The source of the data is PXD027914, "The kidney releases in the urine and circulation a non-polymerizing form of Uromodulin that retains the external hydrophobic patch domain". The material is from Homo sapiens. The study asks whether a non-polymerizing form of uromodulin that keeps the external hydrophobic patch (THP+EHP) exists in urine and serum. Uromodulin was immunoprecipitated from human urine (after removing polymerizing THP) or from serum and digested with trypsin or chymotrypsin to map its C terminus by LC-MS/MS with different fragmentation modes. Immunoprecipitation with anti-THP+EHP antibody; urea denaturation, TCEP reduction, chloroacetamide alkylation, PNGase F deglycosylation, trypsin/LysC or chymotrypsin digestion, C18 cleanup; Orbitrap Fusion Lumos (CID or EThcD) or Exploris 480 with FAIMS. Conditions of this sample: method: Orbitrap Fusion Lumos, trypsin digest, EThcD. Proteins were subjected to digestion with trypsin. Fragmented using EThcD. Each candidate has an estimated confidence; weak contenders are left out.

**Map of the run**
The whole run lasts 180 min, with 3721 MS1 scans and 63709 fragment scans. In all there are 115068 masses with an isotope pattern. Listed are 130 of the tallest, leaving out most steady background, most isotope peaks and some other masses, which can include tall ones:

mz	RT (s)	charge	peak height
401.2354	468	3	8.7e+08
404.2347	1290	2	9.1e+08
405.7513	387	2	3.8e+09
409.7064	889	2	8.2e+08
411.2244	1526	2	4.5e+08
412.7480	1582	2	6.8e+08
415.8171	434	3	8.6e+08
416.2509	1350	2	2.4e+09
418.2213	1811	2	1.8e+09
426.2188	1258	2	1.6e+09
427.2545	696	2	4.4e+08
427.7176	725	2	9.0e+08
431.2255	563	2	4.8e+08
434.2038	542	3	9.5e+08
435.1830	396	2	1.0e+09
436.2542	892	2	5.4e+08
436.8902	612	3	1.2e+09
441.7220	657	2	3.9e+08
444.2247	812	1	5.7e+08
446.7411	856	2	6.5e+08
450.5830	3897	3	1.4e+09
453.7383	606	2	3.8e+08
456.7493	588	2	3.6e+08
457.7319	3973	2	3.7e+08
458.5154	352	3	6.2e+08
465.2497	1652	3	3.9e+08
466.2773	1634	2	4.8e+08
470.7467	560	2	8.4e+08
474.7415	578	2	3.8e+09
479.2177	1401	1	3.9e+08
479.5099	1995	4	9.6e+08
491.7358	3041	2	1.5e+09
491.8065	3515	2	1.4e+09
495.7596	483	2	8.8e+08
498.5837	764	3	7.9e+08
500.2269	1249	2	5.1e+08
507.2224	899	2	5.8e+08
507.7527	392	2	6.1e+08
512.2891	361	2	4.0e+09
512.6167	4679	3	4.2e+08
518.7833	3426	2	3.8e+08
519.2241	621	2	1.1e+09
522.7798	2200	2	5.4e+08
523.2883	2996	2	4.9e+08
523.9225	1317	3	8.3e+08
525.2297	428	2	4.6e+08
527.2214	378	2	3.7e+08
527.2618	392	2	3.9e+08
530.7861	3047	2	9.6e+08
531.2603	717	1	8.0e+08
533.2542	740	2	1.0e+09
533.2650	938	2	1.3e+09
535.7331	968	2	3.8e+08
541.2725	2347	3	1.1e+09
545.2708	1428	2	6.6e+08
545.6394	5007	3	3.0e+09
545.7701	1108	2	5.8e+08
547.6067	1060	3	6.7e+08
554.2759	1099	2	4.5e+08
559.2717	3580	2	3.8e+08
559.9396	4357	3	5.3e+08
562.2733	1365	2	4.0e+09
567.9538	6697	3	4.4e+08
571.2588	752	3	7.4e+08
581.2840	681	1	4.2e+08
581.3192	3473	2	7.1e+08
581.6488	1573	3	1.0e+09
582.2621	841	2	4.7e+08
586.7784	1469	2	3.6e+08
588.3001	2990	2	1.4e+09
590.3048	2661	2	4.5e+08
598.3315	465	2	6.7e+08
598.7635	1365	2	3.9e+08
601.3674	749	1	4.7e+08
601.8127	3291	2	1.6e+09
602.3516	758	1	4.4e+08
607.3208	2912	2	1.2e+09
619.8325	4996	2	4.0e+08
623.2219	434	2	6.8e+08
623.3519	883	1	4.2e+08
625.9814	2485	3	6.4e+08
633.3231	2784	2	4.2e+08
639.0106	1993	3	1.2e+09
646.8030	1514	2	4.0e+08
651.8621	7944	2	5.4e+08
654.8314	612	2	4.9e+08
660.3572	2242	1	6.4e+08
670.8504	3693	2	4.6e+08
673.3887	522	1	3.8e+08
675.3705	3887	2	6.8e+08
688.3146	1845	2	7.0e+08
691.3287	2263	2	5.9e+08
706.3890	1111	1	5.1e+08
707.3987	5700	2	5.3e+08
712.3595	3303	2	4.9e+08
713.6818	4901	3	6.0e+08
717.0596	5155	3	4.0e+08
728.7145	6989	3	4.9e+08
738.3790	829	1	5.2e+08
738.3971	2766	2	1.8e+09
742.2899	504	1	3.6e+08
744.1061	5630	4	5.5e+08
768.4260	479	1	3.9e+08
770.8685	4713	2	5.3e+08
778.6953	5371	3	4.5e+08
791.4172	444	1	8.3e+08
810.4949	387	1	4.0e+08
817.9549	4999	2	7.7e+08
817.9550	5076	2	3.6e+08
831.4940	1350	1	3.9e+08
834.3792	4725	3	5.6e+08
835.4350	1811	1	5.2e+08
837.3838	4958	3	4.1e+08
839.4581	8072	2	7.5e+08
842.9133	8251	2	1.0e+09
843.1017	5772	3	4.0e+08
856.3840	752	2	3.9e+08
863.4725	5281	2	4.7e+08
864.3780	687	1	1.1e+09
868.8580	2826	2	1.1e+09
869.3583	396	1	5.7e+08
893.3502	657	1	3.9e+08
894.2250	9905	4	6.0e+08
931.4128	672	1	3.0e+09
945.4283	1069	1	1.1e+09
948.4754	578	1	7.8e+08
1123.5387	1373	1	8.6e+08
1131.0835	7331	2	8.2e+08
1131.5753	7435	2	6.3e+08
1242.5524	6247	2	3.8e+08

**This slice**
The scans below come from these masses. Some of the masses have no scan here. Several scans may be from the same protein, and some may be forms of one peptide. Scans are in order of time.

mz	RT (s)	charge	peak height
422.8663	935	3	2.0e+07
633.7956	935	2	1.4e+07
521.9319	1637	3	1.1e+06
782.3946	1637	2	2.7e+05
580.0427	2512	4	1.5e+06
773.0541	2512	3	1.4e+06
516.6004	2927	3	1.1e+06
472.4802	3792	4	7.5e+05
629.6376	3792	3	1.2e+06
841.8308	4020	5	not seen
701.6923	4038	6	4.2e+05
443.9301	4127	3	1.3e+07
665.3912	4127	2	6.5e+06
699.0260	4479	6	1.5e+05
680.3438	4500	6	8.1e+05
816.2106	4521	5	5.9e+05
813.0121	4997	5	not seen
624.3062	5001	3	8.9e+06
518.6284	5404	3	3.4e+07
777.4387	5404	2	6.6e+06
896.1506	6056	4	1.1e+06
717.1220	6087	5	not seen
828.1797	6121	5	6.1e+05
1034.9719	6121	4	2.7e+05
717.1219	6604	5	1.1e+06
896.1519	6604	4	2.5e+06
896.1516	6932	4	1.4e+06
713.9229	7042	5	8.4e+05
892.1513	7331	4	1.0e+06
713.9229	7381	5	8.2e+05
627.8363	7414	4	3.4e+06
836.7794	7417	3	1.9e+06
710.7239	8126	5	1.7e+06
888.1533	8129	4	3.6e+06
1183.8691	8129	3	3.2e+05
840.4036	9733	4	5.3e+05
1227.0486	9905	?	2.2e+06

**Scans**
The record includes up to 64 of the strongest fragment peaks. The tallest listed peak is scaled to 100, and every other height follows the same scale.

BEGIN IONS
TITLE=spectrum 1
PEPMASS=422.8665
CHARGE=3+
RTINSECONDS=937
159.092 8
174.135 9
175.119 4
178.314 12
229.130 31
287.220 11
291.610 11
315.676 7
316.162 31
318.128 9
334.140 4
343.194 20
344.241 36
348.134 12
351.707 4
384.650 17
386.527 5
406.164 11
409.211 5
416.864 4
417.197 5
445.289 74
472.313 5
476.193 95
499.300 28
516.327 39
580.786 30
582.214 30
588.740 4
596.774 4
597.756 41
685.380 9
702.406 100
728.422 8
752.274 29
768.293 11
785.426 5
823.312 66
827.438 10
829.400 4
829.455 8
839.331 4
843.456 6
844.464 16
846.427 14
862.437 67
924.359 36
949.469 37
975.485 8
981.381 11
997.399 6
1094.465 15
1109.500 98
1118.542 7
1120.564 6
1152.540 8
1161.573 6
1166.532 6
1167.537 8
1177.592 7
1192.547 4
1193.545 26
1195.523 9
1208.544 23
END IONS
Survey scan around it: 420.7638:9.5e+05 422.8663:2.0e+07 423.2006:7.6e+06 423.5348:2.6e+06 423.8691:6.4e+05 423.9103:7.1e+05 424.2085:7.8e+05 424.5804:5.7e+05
Candidates, best first:
- RLGTAWC[Carbamidomethyl]SC[Carbamidomethyl]R	99%
Fragment annotation: 175.119 y1; 582.214 y4; 291.610 y4^2; 768.293 y5; 384.650 y5^2; 839.331 y6; 997.399 y8; 406.164 z3; 752.274 z5; 823.312 z6; 924.359 z7; 981.381 z8; 1094.465 z9; 499.300 b5; 685.380 b6; 343.194 b6^2; 174.135 c1; 287.220 c2; 344.241 c3; 445.289 c4; 516.327 c5; 702.406 c6; 351.707 c6^2; 862.437 c7; 949.469 c8; 1109.500 c9; 416.864 precursor-H2O^3; 159.092 Imm-W; 417.197 precursor-H2O^3 13C

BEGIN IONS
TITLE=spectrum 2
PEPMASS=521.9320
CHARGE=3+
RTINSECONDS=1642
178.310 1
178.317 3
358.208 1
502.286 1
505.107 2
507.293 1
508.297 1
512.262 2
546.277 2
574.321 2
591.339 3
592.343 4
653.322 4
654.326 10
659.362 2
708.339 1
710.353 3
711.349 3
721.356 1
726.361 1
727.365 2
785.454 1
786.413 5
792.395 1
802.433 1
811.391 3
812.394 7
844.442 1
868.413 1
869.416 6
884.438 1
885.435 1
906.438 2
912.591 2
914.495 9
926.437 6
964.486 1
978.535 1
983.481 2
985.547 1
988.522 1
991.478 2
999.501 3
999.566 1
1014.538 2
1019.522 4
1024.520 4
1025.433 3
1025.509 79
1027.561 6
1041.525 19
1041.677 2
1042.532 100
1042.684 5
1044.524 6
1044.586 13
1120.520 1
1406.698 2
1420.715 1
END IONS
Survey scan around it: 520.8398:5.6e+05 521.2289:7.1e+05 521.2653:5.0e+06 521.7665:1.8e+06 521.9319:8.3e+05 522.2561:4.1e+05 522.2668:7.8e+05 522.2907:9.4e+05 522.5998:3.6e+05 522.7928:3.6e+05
Candidates, best first:
- QSVIEM[Oxidation]ANLDGSKR	90%
Fragment annotation: 546.277 z5; 659.362 z6; 844.442 z8; 991.478 z9; 1120.520 z10; 710.353 z13^2; 574.321 c5; 721.356 c6; 792.395 c7; 906.438 c8; 1019.522 c9; 1406.698 c13; 1420.715 z13+H

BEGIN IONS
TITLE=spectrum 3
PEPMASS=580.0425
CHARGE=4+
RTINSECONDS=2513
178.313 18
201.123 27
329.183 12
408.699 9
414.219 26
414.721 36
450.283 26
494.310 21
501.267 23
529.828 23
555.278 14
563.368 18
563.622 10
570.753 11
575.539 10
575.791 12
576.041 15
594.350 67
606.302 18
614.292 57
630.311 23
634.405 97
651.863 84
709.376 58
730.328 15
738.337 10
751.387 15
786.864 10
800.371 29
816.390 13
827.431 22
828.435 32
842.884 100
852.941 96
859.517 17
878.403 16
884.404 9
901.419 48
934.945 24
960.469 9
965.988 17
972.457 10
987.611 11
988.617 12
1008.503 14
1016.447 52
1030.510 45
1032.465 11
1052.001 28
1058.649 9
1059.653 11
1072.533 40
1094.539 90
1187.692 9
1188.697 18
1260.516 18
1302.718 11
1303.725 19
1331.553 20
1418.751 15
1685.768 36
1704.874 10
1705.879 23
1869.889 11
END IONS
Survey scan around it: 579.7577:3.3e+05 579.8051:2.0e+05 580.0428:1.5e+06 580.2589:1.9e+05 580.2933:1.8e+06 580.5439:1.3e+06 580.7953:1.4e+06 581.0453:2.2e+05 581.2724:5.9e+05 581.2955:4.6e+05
Candidates, best first:
- VVHPLAQPKAEDDTWEPEQK	99%
Fragment annotation: 501.267 y4; 630.311 y5; 816.390 y6; 408.699 y6^2; 1032.465 y8; 738.337 y12^2; 786.864 y13^2; 555.278 y19^4; 614.292 z5; 800.371 z6; 901.419 z7; 1016.447 z8; 1260.516 z10; 1331.553 z11; 730.328 z12^2; 842.884 z14^2; 878.403 z15^2; 934.945 z16^2; 1052.001 z18^2; 751.387 b14^2; 606.302 b16^3; 450.283 c4; 563.368 c5; 634.405 c6; 859.517 c8; 987.611 c9; 494.310 c9^2; 1058.649 c10; 529.828 c10^2; 1187.692 c11; 594.350 c11^2; 1302.718 c12; 651.863 c12^2; 709.376 c13^2; 1704.874 c15; 852.941 c15^2; 965.988 c17^2; 1030.510 c18^2; 1094.539 c19^2; 1685.768 z14+H; 1869.889 z16+H; 575.539 precursor-H2O^4; 575.791 precursor-NH3^4; 329.183 internal KAE; 576.041 precursor-NH3^4 13C; 988.617 c9 13C; 1059.653 c10 13C

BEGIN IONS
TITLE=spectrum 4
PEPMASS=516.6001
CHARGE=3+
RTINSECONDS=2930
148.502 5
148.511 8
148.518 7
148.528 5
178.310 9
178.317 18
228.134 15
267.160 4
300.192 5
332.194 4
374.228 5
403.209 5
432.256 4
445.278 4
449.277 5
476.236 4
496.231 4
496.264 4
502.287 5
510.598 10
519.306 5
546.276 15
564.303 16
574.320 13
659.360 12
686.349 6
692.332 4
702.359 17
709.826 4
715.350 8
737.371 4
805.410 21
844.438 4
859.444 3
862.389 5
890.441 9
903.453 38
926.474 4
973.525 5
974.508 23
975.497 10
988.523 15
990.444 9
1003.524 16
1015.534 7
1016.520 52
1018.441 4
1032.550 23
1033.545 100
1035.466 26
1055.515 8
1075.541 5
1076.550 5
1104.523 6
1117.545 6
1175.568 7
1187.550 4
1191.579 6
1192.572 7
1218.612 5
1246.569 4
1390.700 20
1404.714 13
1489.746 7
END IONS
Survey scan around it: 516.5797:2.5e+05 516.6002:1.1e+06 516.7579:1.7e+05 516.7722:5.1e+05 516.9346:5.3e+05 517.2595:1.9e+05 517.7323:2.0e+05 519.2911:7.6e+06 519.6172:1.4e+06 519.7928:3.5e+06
Against scan 2, the neutral mass is about 16.00 Da lighter. The peaks in common include scan 2's c5, z5, z6 and z8. Moved by the same mass, divided by the ion's charge: scan 2's c8 to 890.441, c9 to 1003.524, c13 to 1390.700, z10 to 1104.523, z13^2 to 702.359.
Candidates, best first:
- QSVIEMANLDGSKR	99%
Fragment annotation: 374.228 z3; 546.276 z5; 659.360 z6; 844.438 z8; 1104.523 z10; 702.359 z13^2; 332.194 c3; 445.278 c4; 574.320 c5; 890.441 c8; 1003.524 c9; 1175.568 c11; 1390.700 c13; 432.256 z4+H; 1218.612 z11+H; 1404.714 z13+H; 1117.545 c10-H; 510.598 precursor-H2O^3; 300.192 internal SVI

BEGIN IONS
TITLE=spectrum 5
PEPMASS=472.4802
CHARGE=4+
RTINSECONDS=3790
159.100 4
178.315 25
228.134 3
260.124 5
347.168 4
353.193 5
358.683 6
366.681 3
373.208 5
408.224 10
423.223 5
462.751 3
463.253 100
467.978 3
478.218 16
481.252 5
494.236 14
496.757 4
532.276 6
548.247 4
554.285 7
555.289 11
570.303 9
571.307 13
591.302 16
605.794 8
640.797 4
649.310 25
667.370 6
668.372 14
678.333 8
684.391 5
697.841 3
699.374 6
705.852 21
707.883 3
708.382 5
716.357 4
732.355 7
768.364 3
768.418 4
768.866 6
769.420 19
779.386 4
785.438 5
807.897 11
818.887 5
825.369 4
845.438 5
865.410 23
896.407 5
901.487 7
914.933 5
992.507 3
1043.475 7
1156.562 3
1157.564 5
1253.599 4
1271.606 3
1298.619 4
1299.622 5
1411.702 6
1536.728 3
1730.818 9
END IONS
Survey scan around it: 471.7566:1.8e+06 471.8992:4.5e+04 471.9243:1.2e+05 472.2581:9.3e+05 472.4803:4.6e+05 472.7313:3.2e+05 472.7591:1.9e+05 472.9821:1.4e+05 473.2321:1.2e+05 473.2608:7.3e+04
Candidates, best first:
- HPTQHNLFAM[Oxidation]SLFGDR	99%
Fragment annotation: 347.168 y3; 494.236 y4; 159.100 z1; 478.218 z4; 591.302 z5; 678.333 z6; 825.369 z7; 896.407 z8; 1043.475 z9; 1156.562 z10; 768.364 z13^2; 818.887 z14^2; 640.797 b11^2; 353.193 c3; 481.252 c4; 732.355 c6; 366.681 c6^2; 845.438 c7; 423.223 c7^2; 992.507 c8; 496.757 c8^2; 532.276 c9^2; 605.794 c10^2; 649.310 c11^2; 705.852 c12^2; 779.386 c13^2; 807.897 c14^2; 865.410 c15^2; 1157.564 z10+H; 1271.606 z11+H; 1536.728 z13+H; 467.978 precursor-H2O^4; 228.134 internal NL; 768.866 z13^2 13C

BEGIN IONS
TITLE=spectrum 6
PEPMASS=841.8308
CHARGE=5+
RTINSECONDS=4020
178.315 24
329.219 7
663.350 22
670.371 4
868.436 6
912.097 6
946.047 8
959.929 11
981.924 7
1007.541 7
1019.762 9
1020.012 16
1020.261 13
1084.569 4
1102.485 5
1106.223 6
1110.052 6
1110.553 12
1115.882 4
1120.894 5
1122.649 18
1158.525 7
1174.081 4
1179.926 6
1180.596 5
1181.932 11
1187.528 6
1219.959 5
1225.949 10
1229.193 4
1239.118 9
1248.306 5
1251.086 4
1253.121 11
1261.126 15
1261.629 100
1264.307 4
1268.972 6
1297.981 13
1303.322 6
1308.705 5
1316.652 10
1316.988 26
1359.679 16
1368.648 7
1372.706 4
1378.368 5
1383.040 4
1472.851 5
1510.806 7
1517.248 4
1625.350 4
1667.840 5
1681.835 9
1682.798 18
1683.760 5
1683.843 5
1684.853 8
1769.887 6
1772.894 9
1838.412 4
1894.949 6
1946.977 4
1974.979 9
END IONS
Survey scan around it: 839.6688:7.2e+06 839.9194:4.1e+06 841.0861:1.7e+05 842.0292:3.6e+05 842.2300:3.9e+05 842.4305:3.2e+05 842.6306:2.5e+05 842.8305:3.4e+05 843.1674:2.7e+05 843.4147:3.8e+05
Candidates, best first:
- LQGSM[Oxidation]LKPSSLVVVHPLAKPGADPC[Carbamidomethyl]LYQNGGC[Carbamidomethyl]EHIC[Carbamidomethyl]KK	90%
Fragment annotation: 1102.485 y19^2; 1667.840 y30^2; 981.924 z16^2; 1158.525 z20^2; 912.097 z24^3; 1181.932 z32^3; 663.350 c6; 1472.851 c14; 946.047 c18^2; 1122.649 c22^2; 1308.705 c25^2; 1510.806 c28^2; 1007.541 c28^3; 1179.926 c33^3; 1316.652 c36^3; 1187.528 z10+H; 670.371 b13-NH3^2; 1316.988 c36^3 13C

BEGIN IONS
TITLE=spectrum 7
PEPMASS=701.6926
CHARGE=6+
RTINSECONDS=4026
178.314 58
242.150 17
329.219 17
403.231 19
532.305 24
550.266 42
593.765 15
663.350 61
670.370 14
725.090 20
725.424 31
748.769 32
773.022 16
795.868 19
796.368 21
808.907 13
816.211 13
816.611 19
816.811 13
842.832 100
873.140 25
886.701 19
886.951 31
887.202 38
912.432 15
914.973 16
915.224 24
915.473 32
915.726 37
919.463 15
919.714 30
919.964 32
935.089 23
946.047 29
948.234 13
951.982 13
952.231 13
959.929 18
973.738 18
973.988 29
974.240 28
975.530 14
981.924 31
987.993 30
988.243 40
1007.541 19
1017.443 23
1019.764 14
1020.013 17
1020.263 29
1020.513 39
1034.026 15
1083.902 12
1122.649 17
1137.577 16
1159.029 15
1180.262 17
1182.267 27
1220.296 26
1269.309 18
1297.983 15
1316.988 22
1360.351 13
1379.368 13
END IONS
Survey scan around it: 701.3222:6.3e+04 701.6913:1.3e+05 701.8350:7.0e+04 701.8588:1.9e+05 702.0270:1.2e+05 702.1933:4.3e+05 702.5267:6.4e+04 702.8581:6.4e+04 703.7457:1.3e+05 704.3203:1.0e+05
The same neutral mass as scan 6, in a different charge state and at about the same time. The peaks in common include that scan's c6, c18^2, c22^2, c28^3 and z16^2.
Candidates, best first:
- LQGSM[Oxidation]LKPSSLVVVHPLAKPGADPC[Carbamidomethyl]LYQNGGC[Carbamidomethyl]EHIC[Carbamidomethyl]KK	90%
Fragment annotation: 532.305 z4; 593.765 z10^2; 795.868 z13^2; 981.924 z16^2; 1017.443 z17^2; 796.368 z21^3; 242.150 b2; 403.231 c4; 550.266 c5; 663.350 c6; 975.530 c9; 946.047 c18^2; 725.090 c21^3; 1122.649 c22^2; 748.769 c22^3; 1007.541 c28^3; 670.370 b13-NH3^2; 725.424 c21^3 13C

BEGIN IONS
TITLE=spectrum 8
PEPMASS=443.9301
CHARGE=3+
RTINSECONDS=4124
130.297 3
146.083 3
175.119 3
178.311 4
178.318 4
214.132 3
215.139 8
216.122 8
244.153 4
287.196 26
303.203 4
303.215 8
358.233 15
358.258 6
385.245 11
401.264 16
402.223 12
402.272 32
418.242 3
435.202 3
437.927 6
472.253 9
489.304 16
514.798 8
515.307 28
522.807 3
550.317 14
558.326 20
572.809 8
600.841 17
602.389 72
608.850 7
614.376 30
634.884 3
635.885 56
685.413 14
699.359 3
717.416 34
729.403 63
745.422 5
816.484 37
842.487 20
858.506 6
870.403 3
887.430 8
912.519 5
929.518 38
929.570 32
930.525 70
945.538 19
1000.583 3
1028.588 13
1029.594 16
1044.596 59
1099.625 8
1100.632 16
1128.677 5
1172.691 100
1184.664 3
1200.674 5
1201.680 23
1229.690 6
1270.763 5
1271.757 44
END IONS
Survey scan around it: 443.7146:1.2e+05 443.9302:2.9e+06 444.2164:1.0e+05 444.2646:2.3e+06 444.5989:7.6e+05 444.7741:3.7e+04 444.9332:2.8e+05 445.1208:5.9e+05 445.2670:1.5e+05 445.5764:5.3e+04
Candidates, best first:
- ITAVSLDVLDKR	99%
Fragment annotation: 175.119 y1; 303.215 y2; 418.242 y3; 745.422 y6; 858.506 y7; 945.538 y8; 522.807 y9^2; 558.326 y10^2; 608.850 y11^2; 287.196 z2; 402.223 z3; 515.307 z4; 614.376 z5; 729.403 z6; 842.487 z7; 929.518 z8; 1028.588 z9; 514.798 z9^2; 1099.625 z10; 550.317 z10^2; 1200.674 z11; 600.841 z11^2; 215.139 b2; 385.245 b4; 303.203 c3; 402.272 c4; 489.304 c5; 602.389 c6; 717.416 c7; 816.484 c8; 929.570 c9; 1172.691 c11; 930.525 z8+H; 1029.594 z9+H; 1100.632 z10+H; 1201.680 z11+H; 401.264 c4-H; 437.927 precursor-H2O^3

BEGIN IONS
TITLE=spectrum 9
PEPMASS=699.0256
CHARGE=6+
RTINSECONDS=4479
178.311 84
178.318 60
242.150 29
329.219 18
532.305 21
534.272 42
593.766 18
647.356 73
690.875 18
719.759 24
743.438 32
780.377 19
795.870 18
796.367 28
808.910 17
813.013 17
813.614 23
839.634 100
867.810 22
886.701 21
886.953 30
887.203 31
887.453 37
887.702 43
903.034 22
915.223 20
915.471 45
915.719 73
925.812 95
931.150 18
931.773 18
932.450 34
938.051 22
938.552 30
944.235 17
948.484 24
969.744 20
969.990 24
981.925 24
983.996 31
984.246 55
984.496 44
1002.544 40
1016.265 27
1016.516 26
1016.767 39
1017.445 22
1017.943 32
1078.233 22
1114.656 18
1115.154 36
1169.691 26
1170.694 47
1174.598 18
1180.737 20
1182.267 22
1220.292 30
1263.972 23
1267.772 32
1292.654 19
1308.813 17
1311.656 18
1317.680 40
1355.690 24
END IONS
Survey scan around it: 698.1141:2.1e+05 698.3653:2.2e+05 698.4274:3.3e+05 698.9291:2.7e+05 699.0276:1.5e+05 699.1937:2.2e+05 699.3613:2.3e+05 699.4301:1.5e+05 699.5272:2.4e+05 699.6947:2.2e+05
Compared with scan 7, this peptide measures about 16.00 Da lighter. The peaks in common include that scan's b2, z4, z10^2, z13^2, z16^2, z17^2 and z21^3. Moved by the same mass, divided by the ion's charge: that scan's c5 to 534.272, c6 to 647.356, c18^2 to 938.051, c21^3 to 719.759, c22^2 to 1114.656.
Candidates, best first:
- LQGSMLKPSSLVVVHPLAKPGADPC[Carbamidomethyl]LYQNGGC[Carbamidomethyl]EHIC[Carbamidomethyl]KK	90%
Fragment annotation: 1016.516 y27^3; 532.305 z4; 593.766 z10^2; 795.870 z13^2; 981.925 z16^2; 1017.445 z17^2; 796.367 z21^3; 242.150 b2; 534.272 c5; 647.356 c6; 938.051 c18^2; 719.759 c21^3; 1114.656 c22^2; 743.438 c22^3; 1078.233 c31^3; 1174.598 c33^3; 1220.292 c34^3; 938.552 c18^2 13C; 1017.943 z17^2 13C; 1115.154 c22^2 13C

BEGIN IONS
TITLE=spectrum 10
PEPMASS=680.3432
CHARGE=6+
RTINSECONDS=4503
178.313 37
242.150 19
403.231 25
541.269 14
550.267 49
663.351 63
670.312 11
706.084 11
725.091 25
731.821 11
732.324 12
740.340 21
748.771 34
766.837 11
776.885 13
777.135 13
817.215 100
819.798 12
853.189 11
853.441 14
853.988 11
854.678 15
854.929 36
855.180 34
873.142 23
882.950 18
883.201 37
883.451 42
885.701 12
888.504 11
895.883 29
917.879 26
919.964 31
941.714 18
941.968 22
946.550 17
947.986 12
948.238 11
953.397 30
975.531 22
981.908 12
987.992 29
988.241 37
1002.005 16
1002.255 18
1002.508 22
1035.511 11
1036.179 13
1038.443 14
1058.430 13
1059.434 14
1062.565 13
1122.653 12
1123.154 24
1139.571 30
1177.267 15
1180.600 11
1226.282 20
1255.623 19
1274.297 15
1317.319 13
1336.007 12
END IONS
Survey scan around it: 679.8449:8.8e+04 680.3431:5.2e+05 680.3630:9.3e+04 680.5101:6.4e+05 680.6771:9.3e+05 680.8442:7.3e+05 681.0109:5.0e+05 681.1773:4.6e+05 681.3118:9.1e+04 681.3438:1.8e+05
Relative to scan 7, this peptide measures about 128.10 Da lighter. The peaks in common include that scan's b2, c4, c5, c6, c9, c21^3, c22^2 and c22^3. Shifted by that mass, divided by the ion's charge: that scan's z13^2 to 731.821 (z12^2 here), z16^2 to 917.879 (z15^2 here), z17^2 to 953.397 (z16^2 here).
Candidates, best first:
- LQGSM[Oxidation]LKPSSLVVVHPLAKPGADPC[Carbamidomethyl]LYQNGGC[Carbamidomethyl]EHIC[Carbamidomethyl]K	90%
Fragment annotation: 1038.443 y18^2; 541.269 z4; 670.312 z5; 1058.430 z9; 731.821 z12^2; 917.879 z15^2; 953.397 z16^2; 981.908 z17^2; 242.150 b2; 403.231 c4; 550.267 c5; 663.351 c6; 888.504 c8; 975.531 c9; 1062.565 c10; 853.988 c16^2; 706.084 c20^3; 725.091 c21^3; 1122.653 c22^2; 748.771 c22^3; 1059.434 z9+H; 732.324 z12^2 13C; 1123.154 c22^2 13C

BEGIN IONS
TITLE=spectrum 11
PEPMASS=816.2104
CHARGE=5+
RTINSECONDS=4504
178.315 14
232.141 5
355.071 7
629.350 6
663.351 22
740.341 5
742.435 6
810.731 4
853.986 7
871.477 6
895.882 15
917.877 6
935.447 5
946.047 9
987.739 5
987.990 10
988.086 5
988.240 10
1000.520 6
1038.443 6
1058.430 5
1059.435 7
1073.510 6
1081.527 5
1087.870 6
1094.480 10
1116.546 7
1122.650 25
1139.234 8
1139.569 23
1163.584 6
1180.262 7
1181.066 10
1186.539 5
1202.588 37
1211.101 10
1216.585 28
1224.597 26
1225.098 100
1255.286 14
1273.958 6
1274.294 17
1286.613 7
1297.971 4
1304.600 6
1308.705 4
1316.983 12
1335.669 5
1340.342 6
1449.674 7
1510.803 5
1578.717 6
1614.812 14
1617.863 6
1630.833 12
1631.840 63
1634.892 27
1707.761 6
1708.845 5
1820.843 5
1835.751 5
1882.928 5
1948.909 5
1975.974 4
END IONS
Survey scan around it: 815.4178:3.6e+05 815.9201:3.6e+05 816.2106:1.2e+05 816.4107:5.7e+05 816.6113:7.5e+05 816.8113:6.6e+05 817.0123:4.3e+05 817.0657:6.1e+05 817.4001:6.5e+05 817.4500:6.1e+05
Same neutral mass as scan 10, at another charge and at about the same time. The peaks in common include scan 10's c6, c16^2, c22^2, y18^2, z9 and z15^2.
Candidates, best first:
- LQGSM[Oxidation]LKPSSLVVVHPLAKPGADPC[Carbamidomethyl]LYQNGGC[Carbamidomethyl]EHIC[Carbamidomethyl]K	90%
Fragment annotation: 1038.443 y18^2; 1058.430 z9; 917.877 z15^2; 1094.480 z19^2; 1186.539 z21^2; 935.447 z25^3; 1139.234 z31^3; 1273.958 z35^3; 871.477 b8; 629.350 b12^2; 663.351 c6; 853.986 c16^2; 946.047 c18^2; 1122.650 c22^2; 1308.705 c25^2; 1510.803 c28^2; 1059.435 z9+H; 1835.751 z15+H; 1139.569 z31^3 13C; 1274.294 z35^3 13C

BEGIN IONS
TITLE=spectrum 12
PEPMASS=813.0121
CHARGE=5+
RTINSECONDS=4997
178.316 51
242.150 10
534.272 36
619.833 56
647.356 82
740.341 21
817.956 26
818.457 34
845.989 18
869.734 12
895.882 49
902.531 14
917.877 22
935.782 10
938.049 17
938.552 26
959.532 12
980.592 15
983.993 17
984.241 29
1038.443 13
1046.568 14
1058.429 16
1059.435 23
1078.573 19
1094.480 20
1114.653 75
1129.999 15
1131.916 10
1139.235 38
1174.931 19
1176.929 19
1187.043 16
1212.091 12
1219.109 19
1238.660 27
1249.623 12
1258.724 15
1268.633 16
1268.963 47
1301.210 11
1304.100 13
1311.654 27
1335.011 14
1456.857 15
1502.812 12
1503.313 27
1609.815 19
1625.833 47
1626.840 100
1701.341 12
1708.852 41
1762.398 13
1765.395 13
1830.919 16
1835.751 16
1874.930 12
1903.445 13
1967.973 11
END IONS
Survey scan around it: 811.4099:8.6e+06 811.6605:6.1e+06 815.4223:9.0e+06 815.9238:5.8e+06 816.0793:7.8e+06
Compared with scan 10, the neutral mass is about 15.99 Da lighter. The peaks in common include scan 10's b2, y18^2, z9 and z15^2. Moved by the same mass, divided by the ion's charge: that scan's c5 to 534.272, c6 to 647.356, c9 to 959.532, c10 to 1046.568, c16^2 to 845.989.
Candidates, best first:
- LQGSMLKPSSLVVVHPLAKPGADPC[Carbamidomethyl]LYQNGGC[Carbamidomethyl]EHIC[Carbamidomethyl]K	90%
Fragment annotation: 1038.443 y18^2; 1058.429 z9; 917.877 z15^2; 1094.480 z19^2; 1129.999 z20^2; 1139.235 z31^3; 1176.929 z32^3; 1249.623 z34^3; 1268.633 z35^3; 242.150 b2; 534.272 c5; 647.356 c6; 959.532 c9; 1046.568 c10; 1258.724 c12; 1456.857 c14; 845.989 c16^2; 902.531 c17^2; 938.049 c18^2; 1114.653 c22^2; 1502.812 c28^2; 1059.435 z9+H; 1835.751 z15+H; 938.552 c18^2 13C; 1268.963 z35^3 13C; 1503.313 c28^2 13C

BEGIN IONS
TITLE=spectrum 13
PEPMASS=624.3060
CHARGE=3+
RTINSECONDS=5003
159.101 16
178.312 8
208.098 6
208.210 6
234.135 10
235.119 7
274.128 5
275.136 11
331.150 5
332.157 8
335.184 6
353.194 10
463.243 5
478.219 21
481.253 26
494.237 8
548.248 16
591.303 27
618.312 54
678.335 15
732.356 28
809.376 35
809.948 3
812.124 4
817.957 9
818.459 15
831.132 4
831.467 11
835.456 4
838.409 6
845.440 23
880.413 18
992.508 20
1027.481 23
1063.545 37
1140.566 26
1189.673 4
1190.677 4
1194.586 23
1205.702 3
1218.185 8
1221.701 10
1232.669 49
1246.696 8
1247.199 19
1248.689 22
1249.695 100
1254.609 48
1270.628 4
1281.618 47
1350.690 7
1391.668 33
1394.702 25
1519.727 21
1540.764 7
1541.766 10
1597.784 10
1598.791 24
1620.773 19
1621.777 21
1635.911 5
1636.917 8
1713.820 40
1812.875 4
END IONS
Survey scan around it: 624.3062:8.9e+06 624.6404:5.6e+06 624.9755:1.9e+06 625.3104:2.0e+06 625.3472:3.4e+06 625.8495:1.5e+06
Relative to scan 5, the neutral mass is about 16.00 Da lighter. Recurring here: scan 5's c6, c7, c8, y4, z1, z4, z5 and z6. Moved by the same mass: that scan's z7 to 809.376, z8 to 880.413, z9 to 1027.481, z10 to 1140.566.
Candidates, best first:
- HPTQHNLFAMSLFGDR	99%
Fragment annotation: 494.237 y4; 1270.628 y11; 159.101 z1; 274.128 z2; 331.150 z3; 478.219 z4; 591.303 z5; 678.335 z6; 809.376 z7; 880.413 z8; 1027.481 z9; 1140.566 z10; 1254.609 z11; 1391.668 z12; 1519.727 z13; 1620.773 z14; 235.119 b2; 353.194 c3; 481.253 c4; 618.312 c5; 732.356 c6; 845.440 c7; 992.508 c8; 1063.545 c9; 1194.586 c10; 1281.618 c11; 1394.702 c12; 1541.766 c13; 1598.791 c14; 1713.820 c15; 275.136 z2+H; 332.157 z3+H; 1621.777 z14+H; 1540.764 c13-H; 1597.784 c14-H

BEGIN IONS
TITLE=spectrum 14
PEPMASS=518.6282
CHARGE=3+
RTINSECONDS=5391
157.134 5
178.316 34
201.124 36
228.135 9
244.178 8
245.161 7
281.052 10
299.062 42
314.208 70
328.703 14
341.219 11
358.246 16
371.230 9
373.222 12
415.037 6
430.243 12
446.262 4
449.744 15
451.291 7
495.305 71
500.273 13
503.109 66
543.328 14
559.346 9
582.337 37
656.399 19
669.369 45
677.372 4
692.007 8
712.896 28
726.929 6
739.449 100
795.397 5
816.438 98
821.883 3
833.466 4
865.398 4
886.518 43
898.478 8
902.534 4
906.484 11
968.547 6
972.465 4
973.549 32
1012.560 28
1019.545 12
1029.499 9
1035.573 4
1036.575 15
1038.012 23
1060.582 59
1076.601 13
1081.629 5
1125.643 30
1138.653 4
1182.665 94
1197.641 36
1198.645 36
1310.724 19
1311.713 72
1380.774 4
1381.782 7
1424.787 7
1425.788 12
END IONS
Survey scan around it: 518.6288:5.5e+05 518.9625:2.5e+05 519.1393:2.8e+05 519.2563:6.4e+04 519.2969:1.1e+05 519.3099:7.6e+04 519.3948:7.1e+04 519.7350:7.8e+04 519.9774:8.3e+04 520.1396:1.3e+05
Candidates, best first:
- INLHSSFVPLGELK	99%
Fragment annotation: 446.262 y4; 559.346 y5; 656.399 y6; 328.703 y6^2; 902.534 y8; 1076.601 y10; 244.178 z2; 373.222 z3; 430.243 z4; 543.328 z5; 739.449 z7; 886.518 z8; 973.549 z9; 1060.582 z10; 1197.641 z11; 1310.724 z12; 228.135 b2; 341.219 b3; 898.478 b8; 449.744 b8^2; 245.161 c2; 358.246 c3; 495.305 c4; 582.337 c5; 669.369 c6; 816.438 c7; 1012.560 c9; 1125.643 c10; 1182.665 c11; 1311.713 c12; 1424.787 c13; 712.896 c13^2; 371.230 y3-H2O; 1198.645 z11+H; 1425.788 c13 13C

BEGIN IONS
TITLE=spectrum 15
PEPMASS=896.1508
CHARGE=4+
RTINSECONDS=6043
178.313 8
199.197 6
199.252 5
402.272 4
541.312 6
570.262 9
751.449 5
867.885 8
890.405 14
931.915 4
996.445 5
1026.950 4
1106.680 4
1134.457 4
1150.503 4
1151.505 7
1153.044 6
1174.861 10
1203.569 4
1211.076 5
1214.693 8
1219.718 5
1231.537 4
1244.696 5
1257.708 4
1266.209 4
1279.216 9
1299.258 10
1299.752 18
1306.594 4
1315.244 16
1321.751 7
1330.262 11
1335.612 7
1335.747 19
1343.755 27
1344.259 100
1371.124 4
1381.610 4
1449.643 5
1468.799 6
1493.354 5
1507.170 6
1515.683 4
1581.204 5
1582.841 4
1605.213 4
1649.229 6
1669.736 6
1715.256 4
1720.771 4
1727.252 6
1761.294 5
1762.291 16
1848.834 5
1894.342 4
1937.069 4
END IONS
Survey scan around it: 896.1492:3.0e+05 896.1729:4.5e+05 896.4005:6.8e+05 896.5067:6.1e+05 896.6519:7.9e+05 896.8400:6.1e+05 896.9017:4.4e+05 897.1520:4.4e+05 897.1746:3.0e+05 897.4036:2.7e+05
Candidates, best first:
- HMHFDGTDYGTLLSQQM[Oxidation]GM[Oxidation]VYALDHDPVENK	90%
Fragment annotation: 1211.076 y21^2; 867.885 z15^2; 931.915 z16^2; 1649.229 z29^2; 570.262 c4; 1720.771 c15; 1848.834 c16; 1026.950 c18^2; 1231.537 c21^2; 1449.643 c25^2; 1605.213 c28^2; 1669.736 c29^2; 1151.505 c30^3

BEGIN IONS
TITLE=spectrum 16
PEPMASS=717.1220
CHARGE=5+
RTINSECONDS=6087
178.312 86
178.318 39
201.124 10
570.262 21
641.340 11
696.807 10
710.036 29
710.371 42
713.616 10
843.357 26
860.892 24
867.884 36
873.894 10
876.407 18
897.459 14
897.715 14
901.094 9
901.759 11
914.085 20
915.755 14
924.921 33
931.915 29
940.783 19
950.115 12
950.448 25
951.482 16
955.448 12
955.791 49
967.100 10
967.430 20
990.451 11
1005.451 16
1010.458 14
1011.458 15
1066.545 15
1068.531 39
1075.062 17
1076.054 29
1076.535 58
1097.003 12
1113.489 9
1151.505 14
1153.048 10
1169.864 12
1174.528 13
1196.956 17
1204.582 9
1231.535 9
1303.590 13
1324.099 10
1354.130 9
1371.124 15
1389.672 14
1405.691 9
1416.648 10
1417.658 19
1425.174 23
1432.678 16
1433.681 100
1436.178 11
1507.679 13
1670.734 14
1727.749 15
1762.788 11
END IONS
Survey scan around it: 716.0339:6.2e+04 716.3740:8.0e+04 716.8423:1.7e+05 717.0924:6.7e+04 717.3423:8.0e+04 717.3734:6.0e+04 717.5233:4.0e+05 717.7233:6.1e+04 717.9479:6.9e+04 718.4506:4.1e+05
The same neutral mass as scan 15, at another charge. The peaks in common include that scan's c4, c21^2, c30^3, z15^2 and z16^2.
Candidates, best first:
- HMHFDGTDYGTLLSQQM[Oxidation]GM[Oxidation]VYALDHDPVENK	90%
Fragment annotation: 1010.458 y27^3; 867.884 z15^2; 931.915 z16^2; 914.085 z24^3; 570.262 c4; 843.357 c7; 696.807 c12^2; 860.892 c15^2; 924.921 c16^2; 1231.535 c21^2; 1113.489 c29^3; 1151.505 c30^3

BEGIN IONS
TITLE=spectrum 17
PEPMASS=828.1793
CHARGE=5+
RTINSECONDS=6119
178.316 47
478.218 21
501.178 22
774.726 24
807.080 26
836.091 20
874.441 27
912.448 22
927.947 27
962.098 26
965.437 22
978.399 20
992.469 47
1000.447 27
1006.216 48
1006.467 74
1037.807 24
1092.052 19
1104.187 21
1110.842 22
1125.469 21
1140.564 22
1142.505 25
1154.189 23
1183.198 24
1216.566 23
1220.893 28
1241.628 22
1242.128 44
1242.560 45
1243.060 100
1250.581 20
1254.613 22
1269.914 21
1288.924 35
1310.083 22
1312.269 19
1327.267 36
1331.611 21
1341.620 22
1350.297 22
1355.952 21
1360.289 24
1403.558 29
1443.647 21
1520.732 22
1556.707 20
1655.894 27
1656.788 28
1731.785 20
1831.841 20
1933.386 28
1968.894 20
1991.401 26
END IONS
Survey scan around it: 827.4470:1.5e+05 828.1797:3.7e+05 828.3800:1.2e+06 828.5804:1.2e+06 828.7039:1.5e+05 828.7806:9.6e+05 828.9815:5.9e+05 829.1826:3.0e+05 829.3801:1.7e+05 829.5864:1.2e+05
Compared with scan 13, this peptide measures about 2265.96 Da heavier. Shared peaks include scan 13's z4, z10 and z11.
Candidates, best first:
- EGSNSLIC[Carbamidomethyl]SC[Carbamidomethyl]DYDGGSVHISKHPTQHNLFAMSLFGDR	99%
Fragment annotation: 1831.841 y32^2; 1250.581 y33^3; 478.218 z4; 1140.564 z10; 1254.613 z11; 927.947 z16^2; 1092.052 z19^2; 807.080 z21^3; 836.091 z22^3; 912.448 z25^3; 1312.269 z35^3; 965.437 c9; 1125.469 c10; 1403.558 c12; 978.399 c18^2; 1142.505 c21^2; 1310.083 c24^2; 962.098 c26^3; 1037.807 c28^3; 1154.189 c31^3; 1183.198 c32^3; 1220.893 c33^3; 1269.914 c34^3; 1288.924 c35^3; 1327.267 c36^3; 1520.732 z13+H

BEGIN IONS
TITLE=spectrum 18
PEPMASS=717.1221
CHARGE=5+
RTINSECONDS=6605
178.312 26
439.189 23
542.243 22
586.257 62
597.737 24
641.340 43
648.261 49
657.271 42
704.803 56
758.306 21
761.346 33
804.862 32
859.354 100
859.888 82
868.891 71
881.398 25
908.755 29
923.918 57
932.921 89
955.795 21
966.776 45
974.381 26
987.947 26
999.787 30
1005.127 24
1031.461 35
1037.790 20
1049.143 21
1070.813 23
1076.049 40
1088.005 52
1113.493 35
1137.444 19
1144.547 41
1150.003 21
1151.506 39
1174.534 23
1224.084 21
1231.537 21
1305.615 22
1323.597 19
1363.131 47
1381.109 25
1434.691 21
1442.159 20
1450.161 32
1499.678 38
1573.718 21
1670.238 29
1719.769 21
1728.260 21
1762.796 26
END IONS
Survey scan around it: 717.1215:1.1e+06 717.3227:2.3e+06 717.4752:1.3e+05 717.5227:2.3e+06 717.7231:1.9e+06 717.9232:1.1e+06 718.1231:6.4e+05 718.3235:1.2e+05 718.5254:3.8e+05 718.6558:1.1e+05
The same precursor as scan 16, but 9 min later. A modification may sit on another residue here, which would move the fragments between the two sites. Recurring here: scan 16's c21^2, c29^3 and c30^3.
Candidates, best first:
- HM[Oxidation]HFDGTDYGTLLSQQMGM[Oxidation]VYALDHDPVENK	55%
- HM[Oxidation]HFDGTDYGTLLSQQM[Oxidation]GMVYALDHDPVENK	45%
The fragments leave the site open.
Fragment annotation (first sequence): 966.776 y26^3; 1005.127 y27^3; 859.888 z15^2; 923.918 z16^2; 987.947 z17^2; 1031.461 z18^2; 1088.005 z19^2; 1144.547 z20^2; 908.755 z24^3; 999.787 z27^3; 439.189 c3; 586.257 c4; 758.306 c6; 859.354 c7; 974.381 c8; 1137.444 c9; 597.737 c10^2; 648.261 c11^2; 704.803 c12^2; 761.346 c13^2; 804.862 c14^2; 868.891 c15^2; 932.921 c16^2; 1150.003 c20^2; 1231.537 c21^2; 1323.597 c23^2; 1381.109 c24^2; 1113.493 c29^3; 1151.506 c30^3; 1719.769 z15+H

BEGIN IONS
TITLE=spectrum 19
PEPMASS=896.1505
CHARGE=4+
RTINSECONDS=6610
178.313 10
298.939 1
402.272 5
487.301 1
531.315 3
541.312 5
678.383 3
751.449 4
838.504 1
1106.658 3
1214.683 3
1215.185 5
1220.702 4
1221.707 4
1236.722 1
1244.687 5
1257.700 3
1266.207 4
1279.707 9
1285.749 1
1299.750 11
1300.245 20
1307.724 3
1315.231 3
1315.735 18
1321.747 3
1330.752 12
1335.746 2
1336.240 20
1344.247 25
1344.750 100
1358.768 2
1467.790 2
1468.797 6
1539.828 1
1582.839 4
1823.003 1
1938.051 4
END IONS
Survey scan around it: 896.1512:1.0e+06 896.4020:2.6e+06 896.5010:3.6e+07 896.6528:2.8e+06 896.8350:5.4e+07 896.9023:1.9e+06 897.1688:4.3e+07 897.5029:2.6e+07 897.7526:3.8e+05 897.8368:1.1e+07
Candidates, best first:
- HMHFDGTDYGTLLSQQM[Oxidation]GM[Oxidation]VYALDHDPVENK	20%
- HM[Oxidation]HFDGTDYGTLLSQQMGM[Oxidation]VYALDHDPVENK	20%
- HM[Oxidation]HFDGTDYGTLLSQQM[Oxidation]GMVYALDHDPVENK	20%
The fragments leave the site open.
Fragment annotation (first sequence): none

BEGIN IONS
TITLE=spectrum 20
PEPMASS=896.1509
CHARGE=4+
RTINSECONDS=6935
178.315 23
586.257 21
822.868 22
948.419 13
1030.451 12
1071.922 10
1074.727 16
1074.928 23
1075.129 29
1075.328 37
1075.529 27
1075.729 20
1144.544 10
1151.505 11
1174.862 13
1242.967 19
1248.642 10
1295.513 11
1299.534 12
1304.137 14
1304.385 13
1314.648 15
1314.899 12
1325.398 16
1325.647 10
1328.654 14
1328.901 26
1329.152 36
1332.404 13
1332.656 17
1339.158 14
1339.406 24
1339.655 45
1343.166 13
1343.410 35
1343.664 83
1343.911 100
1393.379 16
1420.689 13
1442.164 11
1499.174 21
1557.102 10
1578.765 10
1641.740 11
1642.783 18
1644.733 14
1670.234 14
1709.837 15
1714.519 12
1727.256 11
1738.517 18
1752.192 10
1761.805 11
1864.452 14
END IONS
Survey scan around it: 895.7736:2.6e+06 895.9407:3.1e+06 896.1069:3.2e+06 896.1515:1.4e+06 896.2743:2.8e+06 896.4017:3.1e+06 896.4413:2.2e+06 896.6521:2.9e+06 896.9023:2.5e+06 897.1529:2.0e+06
Candidates, best first:
- HM[Oxidation]HFDGTDYGTLLSQQM[Oxidation]GMVYALDHDPVENK	30%
- HM[Oxidation]HFDGTDYGTLLSQQMGM[Oxidation]VYALDHDPVENK	30%
The fragments leave the site open.
Fragment annotation (first sequence): 1144.544 z20^2; 1499.174 z27^2; 586.257 c4; 1295.513 c11; 1151.505 c30^3

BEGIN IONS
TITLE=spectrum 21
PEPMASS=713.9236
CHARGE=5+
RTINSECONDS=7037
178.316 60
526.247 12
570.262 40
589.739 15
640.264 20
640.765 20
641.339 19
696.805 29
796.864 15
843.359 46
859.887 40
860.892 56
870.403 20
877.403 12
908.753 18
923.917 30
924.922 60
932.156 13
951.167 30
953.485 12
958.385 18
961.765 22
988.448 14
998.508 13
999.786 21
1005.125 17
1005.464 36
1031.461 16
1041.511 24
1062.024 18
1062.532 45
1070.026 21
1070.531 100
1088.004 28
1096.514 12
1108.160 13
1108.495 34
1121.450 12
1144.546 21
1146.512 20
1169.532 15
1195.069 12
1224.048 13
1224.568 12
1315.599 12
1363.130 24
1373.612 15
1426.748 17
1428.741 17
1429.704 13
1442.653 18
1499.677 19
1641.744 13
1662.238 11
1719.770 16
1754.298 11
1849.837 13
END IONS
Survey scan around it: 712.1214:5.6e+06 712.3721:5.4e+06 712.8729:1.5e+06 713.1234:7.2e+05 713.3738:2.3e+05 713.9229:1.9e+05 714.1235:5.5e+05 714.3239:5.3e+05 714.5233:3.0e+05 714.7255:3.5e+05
Candidates, best first:
- HMHFDGTDYGTLLSQQMGM[Oxidation]VYALDHDPVENK	50%
- HMHFDGTDYGTLLSQQM[Oxidation]GMVYALDHDPVENK	40%
The fragments leave the site open.
Fragment annotation (first sequence): 1005.125 y27^3; 859.887 z15^2; 923.917 z16^2; 1031.461 z18^2; 1088.004 z19^2; 1144.546 z20^2; 1195.069 z21^2; 870.403 z23^3; 908.753 z24^3; 570.262 c4; 843.359 c7; 958.385 c8; 1121.450 c9; 589.739 c10^2; 640.264 c11^2; 696.805 c12^2; 796.864 c14^2; 860.892 c15^2; 924.922 c16^2; 1315.599 c23^2; 877.403 c23^3; 1108.160 c29^3; 1719.770 z15+H; 640.765 c11^2 13C; 1005.464 y27^3 13C; 1108.495 c29^3 13C

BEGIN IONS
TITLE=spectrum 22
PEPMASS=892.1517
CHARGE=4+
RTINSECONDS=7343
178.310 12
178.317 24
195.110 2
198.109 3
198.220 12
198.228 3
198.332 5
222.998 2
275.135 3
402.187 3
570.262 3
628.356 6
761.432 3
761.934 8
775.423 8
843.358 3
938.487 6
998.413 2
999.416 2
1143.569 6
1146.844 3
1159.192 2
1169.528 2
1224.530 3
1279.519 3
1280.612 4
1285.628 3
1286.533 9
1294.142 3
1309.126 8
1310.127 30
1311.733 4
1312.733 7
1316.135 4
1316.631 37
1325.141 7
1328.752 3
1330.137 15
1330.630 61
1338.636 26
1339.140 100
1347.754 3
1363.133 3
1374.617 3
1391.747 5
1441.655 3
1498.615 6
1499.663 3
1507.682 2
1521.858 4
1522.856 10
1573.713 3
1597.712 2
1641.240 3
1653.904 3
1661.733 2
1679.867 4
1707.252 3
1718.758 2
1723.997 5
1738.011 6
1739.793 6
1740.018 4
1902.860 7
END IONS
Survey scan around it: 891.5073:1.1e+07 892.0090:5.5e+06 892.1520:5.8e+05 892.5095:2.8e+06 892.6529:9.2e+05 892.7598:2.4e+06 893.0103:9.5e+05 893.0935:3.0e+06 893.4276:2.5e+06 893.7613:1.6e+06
Candidates, best first:
- HMHFDGTDYGTLLSQQM[Oxidation]GMVYALDHDPVENK	30%
- HMHFDGTDYGTLLSQQMGM[Oxidation]VYALDHDPVENK	25%
The fragments leave the site open.
Fragment annotation (first sequence): 1718.758 z15; 1641.240 z29^2; 570.262 c4; 843.358 c7; 1279.519 c11; 1441.655 c25^2; 1661.733 c29^2

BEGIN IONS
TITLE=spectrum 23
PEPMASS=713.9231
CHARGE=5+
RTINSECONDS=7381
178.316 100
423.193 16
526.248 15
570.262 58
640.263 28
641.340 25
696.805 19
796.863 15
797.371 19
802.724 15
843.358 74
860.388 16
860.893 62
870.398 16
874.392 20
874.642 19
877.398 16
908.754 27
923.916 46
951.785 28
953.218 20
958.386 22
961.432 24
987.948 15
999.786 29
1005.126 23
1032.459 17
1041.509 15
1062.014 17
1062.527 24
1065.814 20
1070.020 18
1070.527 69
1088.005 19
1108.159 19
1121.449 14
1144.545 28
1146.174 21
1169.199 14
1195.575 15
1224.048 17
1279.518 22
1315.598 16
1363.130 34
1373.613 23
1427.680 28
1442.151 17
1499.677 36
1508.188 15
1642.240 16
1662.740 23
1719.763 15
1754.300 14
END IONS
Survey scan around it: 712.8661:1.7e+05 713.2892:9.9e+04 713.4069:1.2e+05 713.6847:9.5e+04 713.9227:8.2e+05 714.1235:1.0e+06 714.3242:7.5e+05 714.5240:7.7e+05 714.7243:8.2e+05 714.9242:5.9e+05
Compared with scan 16, the neutral mass is about 15.99 Da lighter. Recurring here: scan 16's c4, c7, c12^2 and c15^2. Moved by the same mass, divided by the ion's charge: that scan's c29^3 to 1108.159, c30^3 to 1146.174, y27^3 to 1005.126, z16^2 to 923.916, z24^3 to 908.754.
Candidates, best first:
- HMHFDGTDYGTLLSQQM[Oxidation]GMVYALDHDPVENK	55%
- HMHFDGTDYGTLLSQQMGM[Oxidation]VYALDHDPVENK	35%
The fragments leave the site open.
Fragment annotation (first sequence): 1005.126 y27^3; 923.916 z16^2; 987.948 z17^2; 1088.005 z19^2; 1144.545 z20^2; 908.754 z24^3; 423.193 c3; 570.262 c4; 843.358 c7; 958.386 c8; 1121.449 c9; 1279.518 c11; 640.263 c11^2; 696.805 c12^2; 796.863 c14^2; 860.893 c15^2; 1315.598 c23^2; 877.398 c23^3; 961.432 c25^3; 1108.159 c29^3; 1146.174 c30^3; 1719.763 c15-H; 797.371 c14^2 13C

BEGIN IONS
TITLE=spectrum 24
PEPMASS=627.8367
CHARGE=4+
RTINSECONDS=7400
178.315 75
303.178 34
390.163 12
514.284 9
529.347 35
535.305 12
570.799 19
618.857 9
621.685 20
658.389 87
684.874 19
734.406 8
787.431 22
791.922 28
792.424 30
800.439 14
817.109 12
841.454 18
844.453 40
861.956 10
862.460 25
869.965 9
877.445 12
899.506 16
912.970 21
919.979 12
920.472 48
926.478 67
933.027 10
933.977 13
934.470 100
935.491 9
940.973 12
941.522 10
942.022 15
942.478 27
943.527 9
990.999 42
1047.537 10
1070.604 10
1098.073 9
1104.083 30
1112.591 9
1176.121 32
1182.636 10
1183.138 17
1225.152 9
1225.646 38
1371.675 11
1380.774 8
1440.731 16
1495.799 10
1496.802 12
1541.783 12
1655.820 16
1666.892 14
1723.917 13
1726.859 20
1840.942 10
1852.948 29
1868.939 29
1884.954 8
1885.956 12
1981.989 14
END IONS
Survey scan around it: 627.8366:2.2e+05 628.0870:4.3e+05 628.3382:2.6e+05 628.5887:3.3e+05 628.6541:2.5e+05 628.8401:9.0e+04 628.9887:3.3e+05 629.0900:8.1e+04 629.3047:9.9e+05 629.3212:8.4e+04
Candidates, best first:
- ERLIEEGVDVPEGLAVDWIGRR	99%
Fragment annotation: 684.874 y12^2; 734.406 y13^2; 791.922 y14^2; 841.454 y15^2; 869.965 y16^2; 535.305 z9^2; 861.956 z16^2; 990.999 z18^2; 1047.537 z19^2; 1104.083 z20^2; 570.799 b10^2; 303.178 c2; 529.347 c4; 658.389 c5; 787.431 c6; 844.453 c7; 943.527 c8; 1440.731 c13; 1723.917 c16; 862.460 c16^2; 919.979 c17^2; 1098.073 c20^2; 1176.121 c21^2; 1070.604 z9+H; 1666.892 z15+H; 1852.948 z17+H; 1981.989 z18+H; 792.424 y14^2 13C

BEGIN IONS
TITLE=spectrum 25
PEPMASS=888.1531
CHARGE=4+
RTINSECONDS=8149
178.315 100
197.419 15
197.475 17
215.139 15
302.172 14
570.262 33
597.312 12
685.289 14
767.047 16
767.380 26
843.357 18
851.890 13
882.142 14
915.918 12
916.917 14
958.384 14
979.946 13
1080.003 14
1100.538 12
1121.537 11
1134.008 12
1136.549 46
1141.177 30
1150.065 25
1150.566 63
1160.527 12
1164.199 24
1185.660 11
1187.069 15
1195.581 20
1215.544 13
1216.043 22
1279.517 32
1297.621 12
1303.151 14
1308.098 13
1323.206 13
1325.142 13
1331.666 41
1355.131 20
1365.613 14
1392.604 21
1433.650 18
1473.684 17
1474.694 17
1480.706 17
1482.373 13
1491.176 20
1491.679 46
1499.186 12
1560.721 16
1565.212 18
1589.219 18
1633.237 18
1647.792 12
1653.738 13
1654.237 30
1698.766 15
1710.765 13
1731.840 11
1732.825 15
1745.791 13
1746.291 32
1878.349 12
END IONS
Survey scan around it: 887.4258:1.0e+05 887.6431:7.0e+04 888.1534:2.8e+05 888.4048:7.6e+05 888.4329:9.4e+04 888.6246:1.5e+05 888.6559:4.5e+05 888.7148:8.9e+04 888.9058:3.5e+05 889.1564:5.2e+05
Against scan 16, this peptide measures about 31.99 Da lighter. The peaks in common include scan 16's c4 and c7. Shifted by that mass, divided by the ion's charge: that scan's c21^2 to 1215.544, z15^2 to 851.890, z16^2 to 915.918.
Candidates, best first:
- HMHFDGTDYGTLLSQQMGMVYALDHDPVENK	99%
Fragment annotation: 1499.186 y27^2; 1121.537 z10; 851.890 z15^2; 915.918 z16^2; 979.946 z17^2; 1080.003 z19^2; 1136.549 z20^2; 1187.069 z21^2; 1633.237 z29^2; 1698.766 z30^2; 570.262 c4; 685.289 c5; 843.357 c7; 958.384 c8; 1279.517 c11; 1392.604 c12; 1134.008 c20^2; 1215.544 c21^2; 1433.650 c25^2; 1589.219 c28^2; 1653.738 c29^2; 1710.765 c30^2; 1216.043 c21^2 13C; 1654.237 c29^2 13C

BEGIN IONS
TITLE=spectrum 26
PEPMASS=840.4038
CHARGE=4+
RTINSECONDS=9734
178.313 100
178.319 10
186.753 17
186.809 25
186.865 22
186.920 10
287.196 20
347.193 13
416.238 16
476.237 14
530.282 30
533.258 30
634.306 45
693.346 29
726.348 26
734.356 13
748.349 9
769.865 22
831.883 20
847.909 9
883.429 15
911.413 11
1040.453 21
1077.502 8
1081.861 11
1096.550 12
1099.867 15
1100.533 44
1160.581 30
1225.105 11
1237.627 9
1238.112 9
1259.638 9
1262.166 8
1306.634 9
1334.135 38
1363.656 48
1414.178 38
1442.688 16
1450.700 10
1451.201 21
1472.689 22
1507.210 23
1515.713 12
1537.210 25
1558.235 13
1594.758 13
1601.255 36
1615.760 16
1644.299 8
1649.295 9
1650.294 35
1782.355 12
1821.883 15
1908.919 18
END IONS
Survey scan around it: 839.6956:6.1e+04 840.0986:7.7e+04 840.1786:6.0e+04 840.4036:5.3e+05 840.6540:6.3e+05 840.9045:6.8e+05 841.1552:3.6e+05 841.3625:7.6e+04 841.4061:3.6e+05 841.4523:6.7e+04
Candidates, best first:
- IDTEGTNYEQLVVDAGVSVIM[Oxidation]DFHYNEKR	99%
Fragment annotation: 734.356 y11^2; 1450.700 y25^2; 287.196 z2; 416.238 z3; 530.282 z4; 693.346 z5; 726.348 z11^2; 769.865 z12^2; 847.909 z14^2; 883.429 z15^2; 1096.550 z19^2; 1160.581 z20^2; 1225.105 z21^2; 1306.634 z22^2; 1414.178 z24^2; 1442.688 z25^2; 1507.210 z26^2; 347.193 c3; 476.237 c4; 533.258 c5; 634.306 c6; 748.349 c7; 911.413 c8; 1040.453 c9; 1594.758 c14; 1821.883 c17; 1908.919 c18; 1334.135 c24^2; 1472.689 c26^2; 1537.210 c27^2; 1601.255 c28^2; 1451.201 y25^2 13C

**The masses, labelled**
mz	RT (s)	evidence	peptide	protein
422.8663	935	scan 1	RLGTAWC[Carbamidomethyl]SC[Carbamidomethyl]R	EGF
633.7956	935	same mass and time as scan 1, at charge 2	RLGTAWC[Carbamidomethyl]SC[Carbamidomethyl]R	EGF
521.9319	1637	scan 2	QSVIEM[Oxidation]ANLDGSKR	EGF
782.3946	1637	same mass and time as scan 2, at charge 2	QSVIEM[Oxidation]ANLDGSKR	EGF
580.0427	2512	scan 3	VVHPLAQPKAEDDTWEPEQK	EGF
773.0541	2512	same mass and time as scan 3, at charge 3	VVHPLAQPKAEDDTWEPEQK	EGF
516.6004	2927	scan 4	QSVIEMANLDGSKR	EGF
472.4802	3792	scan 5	HPTQHNLFAM[Oxidation]SLFGDR	EGF
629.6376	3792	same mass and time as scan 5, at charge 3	HPTQHNLFAM[Oxidation]SLFGDR	EGF
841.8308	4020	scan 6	LQGSM[Oxidation]LKPSSLVVVHPLAKPGADPC[Carbamidomethyl]LYQNGGC[Carbamidomethyl]EHIC[Carbamidomethyl]KK	EGF
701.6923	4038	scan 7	LQGSM[Oxidation]LKPSSLVVVHPLAKPGADPC[Carbamidomethyl]LYQNGGC[Carbamidomethyl]EHIC[Carbamidomethyl]KK	EGF
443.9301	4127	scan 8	ITAVSLDVLDKR	EGF
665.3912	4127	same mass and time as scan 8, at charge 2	ITAVSLDVLDKR	EGF
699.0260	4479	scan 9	LQGSMLKPSSLVVVHPLAKPGADPC[Carbamidomethyl]LYQNGGC[Carbamidomethyl]EHIC[Carbamidomethyl]KK	EGF
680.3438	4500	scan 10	LQGSM[Oxidation]LKPSSLVVVHPLAKPGADPC[Carbamidomethyl]LYQNGGC[Carbamidomethyl]EHIC[Carbamidomethyl]K	EGF
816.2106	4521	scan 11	LQGSM[Oxidation]LKPSSLVVVHPLAKPGADPC[Carbamidomethyl]LYQNGGC[Carbamidomethyl]EHIC[Carbamidomethyl]K	EGF
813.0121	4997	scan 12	LQGSMLKPSSLVVVHPLAKPGADPC[Carbamidomethyl]LYQNGGC[Carbamidomethyl]EHIC[Carbamidomethyl]K	EGF
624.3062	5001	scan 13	HPTQHNLFAMSLFGDR	EGF
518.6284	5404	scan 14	INLHSSFVPLGELK	EGF
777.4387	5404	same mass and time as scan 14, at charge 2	INLHSSFVPLGELK	EGF
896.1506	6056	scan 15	HMHFDGTDYGTLLSQQM[Oxidation]GM[Oxidation]VYALDHDPVENK	EGF
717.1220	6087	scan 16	HMHFDGTDYGTLLSQQM[Oxidation]GM[Oxidation]VYALDHDPVENK	EGF
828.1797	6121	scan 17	EGSNSLIC[Carbamidomethyl]SC[Carbamidomethyl]DYDGGSVHISKHPTQHNLFAMSLFGDR	EGF
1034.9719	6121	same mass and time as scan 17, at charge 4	EGSNSLIC[Carbamidomethyl]SC[Carbamidomethyl]DYDGGSVHISKHPTQHNLFAMSLFGDR	EGF
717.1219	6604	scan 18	HM[Oxidation]HFDGTDYGTLLSQQMGM[Oxidation]VYALDHDPVENK (site uncertain)	EGF
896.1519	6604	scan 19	HMHFDGTDYGTLLSQQM[Oxidation]GM[Oxidation]VYALDHDPVENK (only a guess)	EGF, if the peptide is right
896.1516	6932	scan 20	HM[Oxidation]HFDGTDYGTLLSQQM[Oxidation]GMVYALDHDPVENK (only a guess)	EGF, if the peptide is right
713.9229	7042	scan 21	HMHFDGTDYGTLLSQQMGM[Oxidation]VYALDHDPVENK (site uncertain)	EGF
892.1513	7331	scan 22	HMHFDGTDYGTLLSQQM[Oxidation]GMVYALDHDPVENK (only a guess)	EGF, if the peptide is right
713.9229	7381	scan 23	HMHFDGTDYGTLLSQQM[Oxidation]GMVYALDHDPVENK (site uncertain)	EGF
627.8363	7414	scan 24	ERLIEEGVDVPEGLAVDWIGRR	EGF
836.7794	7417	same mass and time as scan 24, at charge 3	ERLIEEGVDVPEGLAVDWIGRR	EGF
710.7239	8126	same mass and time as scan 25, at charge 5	HMHFDGTDYGTLLSQQMGMVYALDHDPVENK	EGF
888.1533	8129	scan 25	HMHFDGTDYGTLLSQQMGMVYALDHDPVENK	EGF
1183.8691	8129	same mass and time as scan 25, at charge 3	HMHFDGTDYGTLLSQQMGMVYALDHDPVENK	EGF
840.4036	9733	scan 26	IDTEGTNYEQLVVDAGVSVIM[Oxidation]DFHYNEKR	EGF
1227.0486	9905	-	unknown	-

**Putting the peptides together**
- Scans 1, 2, 3, 4, 5, 6, 7, 8, 9, 10, 11, 12, 13, 14, 15, 16, 17, 18, 21, 23, 24, 25 and 26: 12 peptides of Pro-epidermal growth factor (EGF, P01133). These scans cover residues 59-87, 202-213, 222-258, 283-316, 495-525, 547-568, 663-676 and 721-768 of its 1207 residues. Scans 19, 20 and 22 may belong here too.